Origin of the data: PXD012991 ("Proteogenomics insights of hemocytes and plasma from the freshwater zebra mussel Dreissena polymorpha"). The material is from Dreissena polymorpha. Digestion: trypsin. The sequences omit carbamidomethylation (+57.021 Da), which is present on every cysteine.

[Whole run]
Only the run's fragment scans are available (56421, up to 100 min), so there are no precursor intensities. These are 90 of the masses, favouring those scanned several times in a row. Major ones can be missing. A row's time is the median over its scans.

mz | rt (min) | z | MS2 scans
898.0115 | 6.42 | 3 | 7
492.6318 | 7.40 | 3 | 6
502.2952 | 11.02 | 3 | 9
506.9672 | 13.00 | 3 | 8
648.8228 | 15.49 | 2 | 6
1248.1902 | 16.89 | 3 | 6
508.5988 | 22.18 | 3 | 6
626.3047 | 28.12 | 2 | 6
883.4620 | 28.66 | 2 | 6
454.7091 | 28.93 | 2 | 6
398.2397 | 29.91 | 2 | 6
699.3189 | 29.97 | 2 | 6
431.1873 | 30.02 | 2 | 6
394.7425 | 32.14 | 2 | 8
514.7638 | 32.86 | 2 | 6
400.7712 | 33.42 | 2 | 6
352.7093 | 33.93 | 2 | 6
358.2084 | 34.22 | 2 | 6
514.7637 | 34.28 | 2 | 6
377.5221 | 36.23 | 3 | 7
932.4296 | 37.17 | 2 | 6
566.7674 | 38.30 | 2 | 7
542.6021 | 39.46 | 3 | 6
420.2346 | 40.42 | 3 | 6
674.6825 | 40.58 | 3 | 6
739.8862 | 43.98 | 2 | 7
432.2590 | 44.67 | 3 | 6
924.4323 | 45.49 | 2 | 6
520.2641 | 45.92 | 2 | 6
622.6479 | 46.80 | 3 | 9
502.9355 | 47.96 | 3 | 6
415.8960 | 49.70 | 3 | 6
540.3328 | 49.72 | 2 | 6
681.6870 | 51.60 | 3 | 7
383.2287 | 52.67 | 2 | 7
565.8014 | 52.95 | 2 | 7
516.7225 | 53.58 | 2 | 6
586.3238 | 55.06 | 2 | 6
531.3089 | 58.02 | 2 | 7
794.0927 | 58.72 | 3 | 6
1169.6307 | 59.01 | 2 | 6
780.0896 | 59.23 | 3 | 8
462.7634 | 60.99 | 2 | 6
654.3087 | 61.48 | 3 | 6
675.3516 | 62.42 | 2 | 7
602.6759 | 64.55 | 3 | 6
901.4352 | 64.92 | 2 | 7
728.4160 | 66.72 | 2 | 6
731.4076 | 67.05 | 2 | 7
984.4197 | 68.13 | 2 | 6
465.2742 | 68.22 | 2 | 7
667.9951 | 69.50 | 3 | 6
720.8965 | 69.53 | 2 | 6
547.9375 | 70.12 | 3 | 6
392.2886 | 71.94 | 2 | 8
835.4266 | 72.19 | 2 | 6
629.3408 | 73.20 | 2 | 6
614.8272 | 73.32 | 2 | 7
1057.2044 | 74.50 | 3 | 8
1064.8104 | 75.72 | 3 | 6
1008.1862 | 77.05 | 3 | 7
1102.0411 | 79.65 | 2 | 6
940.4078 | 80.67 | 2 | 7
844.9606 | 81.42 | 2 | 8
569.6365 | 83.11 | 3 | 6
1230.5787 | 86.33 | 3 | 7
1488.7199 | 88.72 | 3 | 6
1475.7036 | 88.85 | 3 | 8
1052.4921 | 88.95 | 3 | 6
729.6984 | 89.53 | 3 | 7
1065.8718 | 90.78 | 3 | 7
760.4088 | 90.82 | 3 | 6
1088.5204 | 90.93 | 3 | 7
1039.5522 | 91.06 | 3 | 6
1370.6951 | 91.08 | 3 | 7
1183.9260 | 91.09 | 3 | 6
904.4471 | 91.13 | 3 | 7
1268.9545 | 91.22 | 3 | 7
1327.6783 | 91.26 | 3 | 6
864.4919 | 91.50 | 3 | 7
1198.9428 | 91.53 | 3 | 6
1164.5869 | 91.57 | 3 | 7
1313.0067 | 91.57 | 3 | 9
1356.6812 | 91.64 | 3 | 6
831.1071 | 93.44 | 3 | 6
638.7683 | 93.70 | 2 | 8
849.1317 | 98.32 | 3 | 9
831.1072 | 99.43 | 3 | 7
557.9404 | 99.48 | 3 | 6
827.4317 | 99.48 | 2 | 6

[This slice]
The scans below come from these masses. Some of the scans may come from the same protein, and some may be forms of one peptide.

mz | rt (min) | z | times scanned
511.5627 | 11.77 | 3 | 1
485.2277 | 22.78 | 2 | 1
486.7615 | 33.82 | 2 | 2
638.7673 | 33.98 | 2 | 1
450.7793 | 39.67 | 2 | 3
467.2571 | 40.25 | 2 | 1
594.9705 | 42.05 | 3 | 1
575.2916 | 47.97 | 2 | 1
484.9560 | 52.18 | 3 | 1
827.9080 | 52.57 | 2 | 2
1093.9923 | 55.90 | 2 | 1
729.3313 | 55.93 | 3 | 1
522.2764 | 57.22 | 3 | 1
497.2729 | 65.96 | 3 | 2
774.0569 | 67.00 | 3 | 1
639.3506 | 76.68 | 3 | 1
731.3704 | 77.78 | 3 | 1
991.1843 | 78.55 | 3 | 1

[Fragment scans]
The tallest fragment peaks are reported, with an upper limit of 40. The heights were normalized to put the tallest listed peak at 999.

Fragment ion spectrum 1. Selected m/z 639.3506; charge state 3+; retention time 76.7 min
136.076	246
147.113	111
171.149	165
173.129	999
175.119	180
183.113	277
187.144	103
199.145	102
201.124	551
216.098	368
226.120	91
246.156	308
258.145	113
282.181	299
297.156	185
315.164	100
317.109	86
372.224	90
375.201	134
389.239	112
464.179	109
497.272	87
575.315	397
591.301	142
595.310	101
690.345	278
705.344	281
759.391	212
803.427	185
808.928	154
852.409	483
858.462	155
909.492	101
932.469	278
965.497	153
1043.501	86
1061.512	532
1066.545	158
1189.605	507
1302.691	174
Match: VTVVSQIKEELDSIEAR (99%)
Source protein: Saccharopine dehydrogenase (NAD(+), L-glutamate-forming) (DPMN_016854, A0A9D4S7J8)
Peak assignments: 173.129 [a2] | 201.124 [b2] | 1061.512 [y9] | 1189.605 [y10] | 575.315 [y5] | 216.098 [internal SQ] | 246.156 [y2] | 282.181 [b3-18] | 932.469 [y8] | 690.345 [y6] | 183.113 [b2-18] | 759.391 [y13^2+] | 803.427 [y7] | 175.119 [y1] | 1302.691 [y11] | 171.149 [internal VV-28] | 858.462 [y15^2+] | 808.928 [y14^2+] | 375.201 [y3] | 258.145 [internal KE] | 199.145 [internal VV] | 595.310 [y10^2+] | 1043.501 [y9-18]

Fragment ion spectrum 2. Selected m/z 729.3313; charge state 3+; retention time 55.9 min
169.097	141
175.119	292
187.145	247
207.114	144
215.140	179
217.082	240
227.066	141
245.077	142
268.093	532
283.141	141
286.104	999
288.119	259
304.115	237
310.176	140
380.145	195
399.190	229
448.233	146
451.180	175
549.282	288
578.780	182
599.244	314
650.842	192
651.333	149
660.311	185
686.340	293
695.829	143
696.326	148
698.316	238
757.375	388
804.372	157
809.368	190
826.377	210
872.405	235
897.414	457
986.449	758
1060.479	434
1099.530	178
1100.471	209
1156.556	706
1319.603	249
Match: DSTIYTDAYGINDAHTCIR (99%)
Source protein: Saccharopine dehydrogenase (NAD(+), L-glutamate-forming) (DPMN_016854, A0A9D4S7J8)
Peak assignments: 286.104 [b3-18] | 986.449 [y8] | 1156.556 [y10] | 757.375 [y6] | 686.340 [y5] | 175.119 [y1] | 549.282 [y4] | 288.119 [internal TDA] | 1319.603 [y11] | 187.145 [internal TI-28] | 217.082 [internal TD] | 304.115 [b3] | 872.405 [y7] | 399.190 [b4-18] | 380.145 [internal YTD] | 660.311 [y11^2+] | 578.780 [y10^2+] | 215.140 [internal TI] | 1099.530 [y9] | 451.180 [internal YTDA] | 696.326 [y12^2+ 13C] | 448.233 [y3] | 695.829 [y12^2+]

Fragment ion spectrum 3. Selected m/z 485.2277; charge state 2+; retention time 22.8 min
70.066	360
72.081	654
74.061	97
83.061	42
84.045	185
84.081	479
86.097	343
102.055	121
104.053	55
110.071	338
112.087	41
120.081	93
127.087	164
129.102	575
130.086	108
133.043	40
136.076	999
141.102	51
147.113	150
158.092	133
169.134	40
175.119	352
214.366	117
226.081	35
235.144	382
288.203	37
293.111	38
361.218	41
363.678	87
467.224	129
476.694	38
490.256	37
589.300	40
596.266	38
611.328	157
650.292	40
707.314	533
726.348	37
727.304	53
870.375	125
Match: VYGCEVSR (99%)
Source protein: Saccharopine dehydrogenase (NAD(+), L-glutamate-forming) (DPMN_016854, A0A9D4S7J8)
Peak assignments: 136.076 [imm. Y] | 72.081 [imm. V] | 707.314 [y6] | 235.144 [a2] | 175.119 [y1] | 84.045 [imm. E-18] | 158.092 [y1-17] | 870.375 [y7] | 102.055 [imm. E] | 361.218 [y3] | 112.087 [imm. R-17] | 650.292 [y5] | 133.043 [imm. C(cam)] | 490.256 [y4]

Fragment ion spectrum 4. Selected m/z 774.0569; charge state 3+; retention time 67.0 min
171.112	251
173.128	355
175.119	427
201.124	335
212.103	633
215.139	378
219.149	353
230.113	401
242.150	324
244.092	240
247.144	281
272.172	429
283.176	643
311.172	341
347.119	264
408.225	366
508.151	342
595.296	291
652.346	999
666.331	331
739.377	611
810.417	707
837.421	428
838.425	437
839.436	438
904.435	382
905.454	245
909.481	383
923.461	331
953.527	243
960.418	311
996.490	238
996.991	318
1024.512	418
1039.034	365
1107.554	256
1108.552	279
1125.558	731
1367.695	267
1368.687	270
Match: AGTVFVNTYNKTDVASPFGGFK (90%)
Source protein: formyltetrahydrofolate dehydrogenase (DPMN_000340, A0A9D4RPE9)
Peak assignments: 652.346 [y6] | 1125.558 [y11] | 810.417 [y8] | 212.103 [b3-18] | 739.377 [y7] | 1024.512 [y10] | 230.113 [b3] | 909.481 [y9] | 408.225 [y4] | 173.128 [internal TV-28] | 219.149 [internal VF-28] | 311.172 [b4-18] | 201.124 [internal TV] | 996.991 [y18^2+ 13C] | 247.144 [internal VF] | 1108.552 [y11-18 13C] | 1368.687 [y13 13C] | 1367.695 [y13] | 1107.554 [y11-18] | 171.112 [internal VA] | 996.490 [y18^2+]

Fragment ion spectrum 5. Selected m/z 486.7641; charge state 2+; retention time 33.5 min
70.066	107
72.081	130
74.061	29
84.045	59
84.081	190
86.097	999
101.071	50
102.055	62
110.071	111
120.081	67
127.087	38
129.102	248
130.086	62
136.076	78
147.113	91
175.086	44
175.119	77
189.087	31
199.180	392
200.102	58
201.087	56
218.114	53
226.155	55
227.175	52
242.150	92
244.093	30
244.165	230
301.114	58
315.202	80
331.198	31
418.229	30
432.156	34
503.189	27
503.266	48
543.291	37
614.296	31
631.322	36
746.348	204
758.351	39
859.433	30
Match: LIDQGMAPK (99%)
Source protein: formyltetrahydrofolate dehydrogenase (DPMN_000340, A0A9D4RPE9)
Peak assignments: 86.097 [imm. L/I] | 199.180 [a2] | 129.102 [y1-18] | 244.165 [y2] | 746.348 [y7] | 84.081 [imm. K-17] | 70.066 [imm. P] | 147.113 [y1] | 315.202 [y3] | 130.086 [y1-17] | 84.045 [imm. Q-17] | 301.114 [internal DQG] | 226.155 [y2-18] | 227.175 [b2] | 101.071 [imm. Q] | 503.266 [y5] | 631.322 [y6] | 432.156 [internal DQGM] | 614.296 [y6-17] | 859.433 [y8] | 244.093 [internal DQ]

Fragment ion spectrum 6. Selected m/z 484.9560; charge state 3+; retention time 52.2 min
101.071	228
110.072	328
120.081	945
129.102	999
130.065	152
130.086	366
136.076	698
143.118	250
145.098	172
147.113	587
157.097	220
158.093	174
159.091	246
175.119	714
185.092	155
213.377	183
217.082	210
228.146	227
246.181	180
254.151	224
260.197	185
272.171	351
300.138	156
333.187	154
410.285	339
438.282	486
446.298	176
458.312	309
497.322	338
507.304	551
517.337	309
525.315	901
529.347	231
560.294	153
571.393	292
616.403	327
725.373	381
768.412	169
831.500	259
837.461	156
Match: RAPLSPSQVASLVK (99%)
Source protein: Saccharopine dehydrogenase (NAD(+), L-glutamate-forming) (DPMN_016854, A0A9D4S7J8)
Peak assignments: 129.102 [y1-18] | 525.315 [b5] | 147.113 [y1] | 507.304 [b5-18] | 438.282 [b4] | 130.086 [y1-17] | 410.285 [a4] | 497.322 [a5] | 616.403 [y6] | 517.337 [y5] | 831.500 [y8] | 101.071 [imm. Q] | 228.146 [b2] | 246.181 [y2] | 446.298 [y4] | 837.461 [b8]

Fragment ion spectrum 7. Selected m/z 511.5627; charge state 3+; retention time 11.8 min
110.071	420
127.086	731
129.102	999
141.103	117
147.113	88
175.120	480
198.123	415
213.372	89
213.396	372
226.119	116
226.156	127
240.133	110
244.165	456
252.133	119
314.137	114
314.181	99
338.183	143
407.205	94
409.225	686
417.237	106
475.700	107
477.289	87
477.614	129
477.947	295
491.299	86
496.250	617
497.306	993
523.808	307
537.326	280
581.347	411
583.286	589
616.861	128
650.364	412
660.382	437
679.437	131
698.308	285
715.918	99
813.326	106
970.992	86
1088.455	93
Match: LGHHSTSDDSSAYR (99%)
Source protein: 2-oxoisovalerate dehydrogenase subunit alpha (DPMN_093686, A0A9D4R254)
Peak assignments: 409.225 [y3] | 496.250 [y4] | 583.286 [y5] | 175.120 [y1] | 110.071 [imm. H] | 698.308 [y6] | 338.183 [y2] | 475.700 [b9^2+] | 813.326 [y7] | 1088.455 [y10]

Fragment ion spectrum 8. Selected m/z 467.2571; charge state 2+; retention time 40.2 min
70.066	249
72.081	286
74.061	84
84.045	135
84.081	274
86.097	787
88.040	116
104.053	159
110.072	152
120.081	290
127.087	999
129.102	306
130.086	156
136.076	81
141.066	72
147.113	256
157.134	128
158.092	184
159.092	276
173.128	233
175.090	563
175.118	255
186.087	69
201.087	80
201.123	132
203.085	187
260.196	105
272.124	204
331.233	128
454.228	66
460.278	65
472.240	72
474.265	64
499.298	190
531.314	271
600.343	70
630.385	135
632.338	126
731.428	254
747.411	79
Match: AMTVAEAIK (99%)
Source protein: formyltetrahydrofolate dehydrogenase (DPMN_000340, A0A9D4RPE9)
Peak assignments: 86.097 [imm. L/I] | 175.090 [a2] | 129.102 [y1-18] | 72.081 [imm. V] | 84.081 [imm. K-17] | 531.314 [y5] | 147.113 [y1] | 731.428 [y7] | 173.128 [internal TV-28] | 272.124 [internal AEA] | 203.085 [b2] | 104.053 [imm. M] | 130.086 [y1-17] | 84.045 [imm. E-18] | 630.385 [y6] | 201.123 [internal TV] | 331.233 [y3] | 260.196 [y2] | 74.061 [imm. T] | 201.087 [internal AE] | 460.278 [y4]

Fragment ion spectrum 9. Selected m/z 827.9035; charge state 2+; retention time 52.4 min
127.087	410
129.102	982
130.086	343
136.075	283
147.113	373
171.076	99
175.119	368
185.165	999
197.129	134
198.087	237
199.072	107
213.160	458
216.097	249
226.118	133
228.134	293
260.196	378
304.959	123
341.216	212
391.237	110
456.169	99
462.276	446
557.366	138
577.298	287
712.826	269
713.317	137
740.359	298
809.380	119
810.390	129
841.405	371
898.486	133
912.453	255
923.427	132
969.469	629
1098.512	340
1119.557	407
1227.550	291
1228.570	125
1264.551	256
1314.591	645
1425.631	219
Match: IVQSEEGATYDAMLK (99%)
Source protein: formyltetrahydrofolate dehydrogenase (DPMN_000340, A0A9D4RPE9)
Peak assignments: 185.165 [a2] | 129.102 [y1-18] | 1314.591 [y12] | 969.469 [y9] | 213.160 [b2] | 462.276 [y4] | 260.196 [y2] | 147.113 [y1] | 841.405 [y7] | 130.086 [y1-17] | 1098.512 [y10] | 740.359 [y6] | 228.134 [internal VQ] | 1227.550 [y11] | 577.298 [y5] | 136.075 [imm. Y] | 712.826 [y13-18^2+] | 1264.551 [b12] | 912.453 [y8] | 216.097 [internal QS] | 198.087 [internal QS-18] | 1425.631 [y13-17] | 341.216 [b3] | 713.317 [y13-17^2+] | 391.237 [y3]

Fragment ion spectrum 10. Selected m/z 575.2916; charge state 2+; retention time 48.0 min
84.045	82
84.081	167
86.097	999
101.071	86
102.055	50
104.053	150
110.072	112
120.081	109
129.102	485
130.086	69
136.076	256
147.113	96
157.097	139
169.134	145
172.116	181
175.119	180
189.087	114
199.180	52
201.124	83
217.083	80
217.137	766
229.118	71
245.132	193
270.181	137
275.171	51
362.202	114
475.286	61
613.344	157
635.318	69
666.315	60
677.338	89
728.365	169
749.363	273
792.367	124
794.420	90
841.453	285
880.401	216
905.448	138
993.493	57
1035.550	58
Match: GVLMNCLSGAK (99%)
Source protein: Saccharopine dehydrogenase (NAD(+), L-glutamate-forming) (DPMN_016854, A0A9D4S7J8)
Peak assignments: 86.097 [imm. L/I] | 217.137 [internal LM-28] | 129.102 [a2] | 749.363 [y7] | 880.401 [y8] | 245.132 [internal LM] | 84.081 [imm. K-17] | 104.053 [imm. M] | 157.097 [b2] | 270.181 [b3] | 362.202 [y4] | 147.113 [y1] | 201.124 [y2-17] | 130.086 [y1-17] | 635.318 [y6] | 475.286 [y5] | 993.493 [y9] | 275.171 [y3]

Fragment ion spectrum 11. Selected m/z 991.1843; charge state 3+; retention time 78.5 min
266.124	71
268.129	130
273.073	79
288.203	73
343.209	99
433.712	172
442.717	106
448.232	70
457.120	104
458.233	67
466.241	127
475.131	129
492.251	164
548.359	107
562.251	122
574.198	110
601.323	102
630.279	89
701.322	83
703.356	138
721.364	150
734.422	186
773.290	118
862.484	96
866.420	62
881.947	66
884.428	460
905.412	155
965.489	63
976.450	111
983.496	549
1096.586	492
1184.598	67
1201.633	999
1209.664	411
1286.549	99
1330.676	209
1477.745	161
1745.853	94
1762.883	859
Match: HQLSPGTYVIIPSTFEPNQQGEFLLR (99%)
Source protein: Peptidase C2 calpain domain-containing protein (DPMN_099115, A0A9D4LEA9)
Peak assignments: 1201.633 [y10] | 1762.883 [y15] | 983.496 [b9] | 1096.586 [b10] | 884.428 [b8] | 1209.664 [b11] | 1330.676 [y11] | 734.422 [y6] | 433.712 [b8-18^2+] | 492.251 [b9^2+] | 1477.745 [y12] | 721.364 [b7] | 703.356 [b7-18] | 466.241 [b4] | 562.251 [internal PSTFE] | 548.359 [y4] | 442.717 [b8^2+] | 601.323 [y10^2+] | 862.484 [y7] | 1745.853 [y15-17] | 288.203 [y2] | 266.124 [b2] | 448.232 [b4-18] | 1184.598 [y10-17] | 881.947 [y15^2+] | 965.489 [b9-18] | 866.420 [b8-18]

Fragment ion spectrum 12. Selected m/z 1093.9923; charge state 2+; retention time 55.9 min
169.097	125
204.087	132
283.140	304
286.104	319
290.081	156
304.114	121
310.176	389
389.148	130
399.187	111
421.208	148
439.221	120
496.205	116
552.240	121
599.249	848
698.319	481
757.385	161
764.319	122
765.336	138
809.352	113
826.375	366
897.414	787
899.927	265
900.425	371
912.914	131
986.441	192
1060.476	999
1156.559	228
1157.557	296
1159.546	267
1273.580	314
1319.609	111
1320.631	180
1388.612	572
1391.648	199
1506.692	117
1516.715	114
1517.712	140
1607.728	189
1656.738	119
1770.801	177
Match: DSTIYTDAYGINDAHTCIR at M+1 (90%)
Source protein: Saccharopine dehydrogenase (NAD(+), L-glutamate-forming) (DPMN_016854, A0A9D4S7J8)
Peak assignments: 286.104 [b3-18] | 1157.557 [y10 13C] | 1156.559 [y10] | 986.441 [y8] | 757.385 [y6] | 304.114 [b3] | 399.187 [b4-18] | 1319.609 [y11]

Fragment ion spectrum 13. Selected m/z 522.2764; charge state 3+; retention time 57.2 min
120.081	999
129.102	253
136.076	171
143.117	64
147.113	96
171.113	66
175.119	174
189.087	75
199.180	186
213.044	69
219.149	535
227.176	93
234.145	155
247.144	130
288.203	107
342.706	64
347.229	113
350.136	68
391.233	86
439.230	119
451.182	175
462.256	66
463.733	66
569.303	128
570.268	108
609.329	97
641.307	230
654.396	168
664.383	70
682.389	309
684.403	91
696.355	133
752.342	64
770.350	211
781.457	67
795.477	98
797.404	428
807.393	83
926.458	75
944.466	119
Match: ESRPVLIEAMTYR (99%)
Source protein: 2-oxoisovalerate dehydrogenase subunit alpha (DPMN_093686, A0A9D4R254)
Peak assignments: 682.389 [b6] | 641.307 [y5] | 770.350 [y6] | 175.119 [y1] | 136.076 [imm. Y] | 654.396 [a6] | 569.303 [b5] | 439.230 [y3] | 570.268 [y4] | 795.477 [b7] | 189.087 [a2] | 664.383 [b6-18] | 752.342 [y6-18]
Likely also present: VFTSFDISK/2 at m/z 522.27, with 147.113 [y1] | 234.145 [y2] | 247.144 [b2] | 347.229 [y3] | 462.256 [y4] | 609.329 [y5] | 696.355 [y6] | 797.404 [y7] | 944.466 [y8]

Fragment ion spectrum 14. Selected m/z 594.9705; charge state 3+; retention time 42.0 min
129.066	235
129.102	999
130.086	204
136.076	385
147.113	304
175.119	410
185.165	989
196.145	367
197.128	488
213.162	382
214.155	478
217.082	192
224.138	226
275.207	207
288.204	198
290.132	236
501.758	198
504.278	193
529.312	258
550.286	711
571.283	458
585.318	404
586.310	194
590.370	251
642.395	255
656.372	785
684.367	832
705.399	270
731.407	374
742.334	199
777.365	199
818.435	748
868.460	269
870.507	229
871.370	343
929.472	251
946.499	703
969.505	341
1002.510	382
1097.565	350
Relative to scan 9, the neutral mass is about 128.10 Da heavier. The peaks in common include that scan's b2 and y1. Moved by the same mass: scan 9's y4 to 590.370 (y5 here), y5 to 705.399 (y6 here), y6 to 868.460 (y7 here), y7 to 969.505 (y8 here), y9 to 1097.565 (y10 here).
Match: IVQSEEGATYDAMLKK (99%)
Source protein: formyltetrahydrofolate dehydrogenase (DPMN_000340, A0A9D4RPE9)
Peak assignments: 129.102 [y1-18] | 185.165 [a2] | 136.076 [imm. Y] | 213.162 [b2] | 1097.565 [y10] | 969.505 [y8] | 147.113 [y1] | 705.399 [y6] | 868.460 [y7] | 590.370 [y5] | 275.207 [y2] | 130.086 [y1-17] | 777.365 [y14-17^2+]

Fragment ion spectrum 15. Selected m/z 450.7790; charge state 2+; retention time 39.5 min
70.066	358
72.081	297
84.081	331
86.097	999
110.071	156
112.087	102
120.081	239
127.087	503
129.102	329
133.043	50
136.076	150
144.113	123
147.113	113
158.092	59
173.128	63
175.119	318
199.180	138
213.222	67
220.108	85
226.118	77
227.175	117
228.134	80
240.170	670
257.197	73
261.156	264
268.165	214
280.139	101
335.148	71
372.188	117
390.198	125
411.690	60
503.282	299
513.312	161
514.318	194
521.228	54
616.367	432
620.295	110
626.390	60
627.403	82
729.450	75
Match: KVGLELGGK (50%)
Source protein: formyltetrahydrofolate dehydrogenase (DPMN_000340, A0A9D4RPE9), if the peptide is right
Peak assignments: 86.097 [imm. L/I] | 616.367 [y6] | 84.081 [imm. K-17] | 129.102 [y1-18] | 503.282 [y5] | 72.081 [imm. V] | 261.156 [y3] | 268.165 [b3-17] | 147.113 [y1] | 228.134 [internal LGG] | 257.197 [a3]

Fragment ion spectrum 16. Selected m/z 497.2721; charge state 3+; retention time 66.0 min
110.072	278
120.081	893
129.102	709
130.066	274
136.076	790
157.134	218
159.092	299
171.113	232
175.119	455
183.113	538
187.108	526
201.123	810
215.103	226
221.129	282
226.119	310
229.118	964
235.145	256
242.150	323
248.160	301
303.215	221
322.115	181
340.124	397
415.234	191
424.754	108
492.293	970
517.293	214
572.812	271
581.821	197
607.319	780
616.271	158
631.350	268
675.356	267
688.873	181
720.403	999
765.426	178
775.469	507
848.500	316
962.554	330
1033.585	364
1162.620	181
Match: LDVEANKLDGLFR (75%)
Peak assignments: 720.403 [y6] | 492.293 [y4] | 229.118 [b2] | 120.081 [imm. F] | 201.123 [a2] | 607.319 [y5] | 187.108 [internal DV-28] | 175.119 [y1] | 1033.585 [y9] | 848.500 [y7] | 572.812 [y10-18^2+] | 631.350 [y11^2+] | 171.113 [internal GL] | 215.103 [internal DV] | 517.293 [y9^2+] | 581.821 [y10^2+] | 1162.620 [y10] | 424.754 [y7^2+]

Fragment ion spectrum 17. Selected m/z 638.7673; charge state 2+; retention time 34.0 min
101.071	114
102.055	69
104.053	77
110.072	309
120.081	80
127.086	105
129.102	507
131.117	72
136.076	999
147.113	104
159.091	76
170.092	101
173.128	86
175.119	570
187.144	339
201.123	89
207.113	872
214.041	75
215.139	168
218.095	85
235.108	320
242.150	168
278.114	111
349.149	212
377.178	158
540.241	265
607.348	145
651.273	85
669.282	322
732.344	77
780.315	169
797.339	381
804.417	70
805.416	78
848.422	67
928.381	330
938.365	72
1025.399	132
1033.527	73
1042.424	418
Match: AYNMQEYSDR (99%)
Source protein: Saccharopine dehydrogenase (NAD(+), L-glutamate-forming) (DPMN_016854, A0A9D4S7J8)
Peak assignments: 136.076 [imm. Y] | 207.113 [a2] | 175.119 [y1] | 1042.424 [y8] | 797.339 [y6] | 928.381 [y7] | 669.282 [y5] | 235.108 [b2] | 540.241 [y4] | 349.149 [b3] | 780.315 [y6-17] | 377.178 [y3] | 1025.399 [y8-17] | 101.071 [imm. Q] | 278.114 [internal YN] | 651.273 [y5-18] | 104.053 [imm. M] | 102.055 [imm. E]

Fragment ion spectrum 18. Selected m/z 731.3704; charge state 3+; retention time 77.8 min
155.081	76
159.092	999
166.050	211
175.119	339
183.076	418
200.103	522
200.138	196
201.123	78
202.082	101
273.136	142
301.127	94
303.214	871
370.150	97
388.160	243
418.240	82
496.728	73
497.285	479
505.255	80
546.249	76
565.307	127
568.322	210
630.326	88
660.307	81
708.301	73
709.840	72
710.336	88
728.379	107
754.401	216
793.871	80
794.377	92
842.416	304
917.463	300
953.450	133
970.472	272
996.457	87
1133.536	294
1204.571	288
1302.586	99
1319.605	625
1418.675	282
Match: VAPYSSCIINGIYWAPGAPR (90%)
Source protein: Saccharopine dehydrogenase (NAD(+), L-glutamate-forming) (DPMN_016854, A0A9D4S7J8)
Peak assignments: 159.092 [imm. W] | 497.285 [y5] | 175.119 [y1] | 917.463 [y8] | 754.401 [y7] | 568.322 [y6] | 708.301 [internal PYSSCI]

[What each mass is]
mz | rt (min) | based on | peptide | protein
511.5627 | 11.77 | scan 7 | LGHHSTSDDSSAYR | 2-oxoisovalerate dehydrogenase subunit alpha (A0A9D4R254)
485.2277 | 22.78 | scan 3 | VYGCEVSR | Saccharopine dehydrogenase (NAD(+), L-glutamate-forming) (A0A9D4S7J8)
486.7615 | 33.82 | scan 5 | LIDQGMAPK | formyltetrahydrofolate dehydrogenase (A0A9D4RPE9)
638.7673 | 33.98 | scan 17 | AYNMQEYSDR | Saccharopine dehydrogenase (NAD(+), L-glutamate-forming) (A0A9D4S7J8)
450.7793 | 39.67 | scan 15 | KVGLELGGK (only a guess) | formyltetrahydrofolate dehydrogenase (A0A9D4RPE9), if the peptide is right
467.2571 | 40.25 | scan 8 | AMTVAEAIK | formyltetrahydrofolate dehydrogenase (A0A9D4RPE9)
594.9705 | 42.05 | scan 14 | IVQSEEGATYDAMLKK | formyltetrahydrofolate dehydrogenase (A0A9D4RPE9)
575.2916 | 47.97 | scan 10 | GVLMNCLSGAK | Saccharopine dehydrogenase (NAD(+), L-glutamate-forming) (A0A9D4S7J8)
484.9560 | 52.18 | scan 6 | RAPLSPSQVASLVK | Saccharopine dehydrogenase (NAD(+), L-glutamate-forming) (A0A9D4S7J8)
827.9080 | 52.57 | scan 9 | IVQSEEGATYDAMLK | formyltetrahydrofolate dehydrogenase (A0A9D4RPE9)
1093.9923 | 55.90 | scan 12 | DSTIYTDAYGINDAHTCIR at M+1 | Saccharopine dehydrogenase (NAD(+), L-glutamate-forming) (A0A9D4S7J8)
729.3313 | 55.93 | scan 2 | DSTIYTDAYGINDAHTCIR | Saccharopine dehydrogenase (NAD(+), L-glutamate-forming) (A0A9D4S7J8)
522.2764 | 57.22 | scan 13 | ESRPVLIEAMTYR | 2-oxoisovalerate dehydrogenase subunit alpha (A0A9D4R254)
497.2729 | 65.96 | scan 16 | LDVEANKLDGLFR (uncertain) | -
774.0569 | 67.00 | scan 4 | AGTVFVNTYNKTDVASPFGGFK | formyltetrahydrofolate dehydrogenase (A0A9D4RPE9)
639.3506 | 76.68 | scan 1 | VTVVSQIKEELDSIEAR | Saccharopine dehydrogenase (NAD(+), L-glutamate-forming) (A0A9D4S7J8)
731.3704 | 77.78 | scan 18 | VAPYSSCIINGIYWAPGAPR | Saccharopine dehydrogenase (NAD(+), L-glutamate-forming) (A0A9D4S7J8)
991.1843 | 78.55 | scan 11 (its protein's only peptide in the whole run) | HQLSPGTYVIIPSTFEPNQQGEFLLR | Peptidase C2 calpain domain-containing protein (A0A9D4LEA9) (rests on one peptide)

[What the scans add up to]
- Scans 1, 2, 3, 6, 10, 12, 17 and 18: 7 peptides of Saccharopine dehydrogenase (NAD(+), L-glutamate-forming) (DPMN_016854, A0A9D4S7J8). These scans cover residues 47-60, 74-83, 268-275, 307-326, 517-533, 667-677 and 715-733 of its 938 residues.
- Scans 4, 5, 8, 9 and 14: 5 peptides of formyltetrahydrofolate dehydrogenase (DPMN_000340, A0A9D4RPE9). These scans cover residues 461-485 and 1123-1153 of its 1181 residues. Scan 15 may belong here too.
- Scans 7 and 13: 2 peptides of 2-oxoisovalerate dehydrogenase subunit alpha (DPMN_093686, A0A9D4R254). These scans cover residues 317-343 of its 445 residues.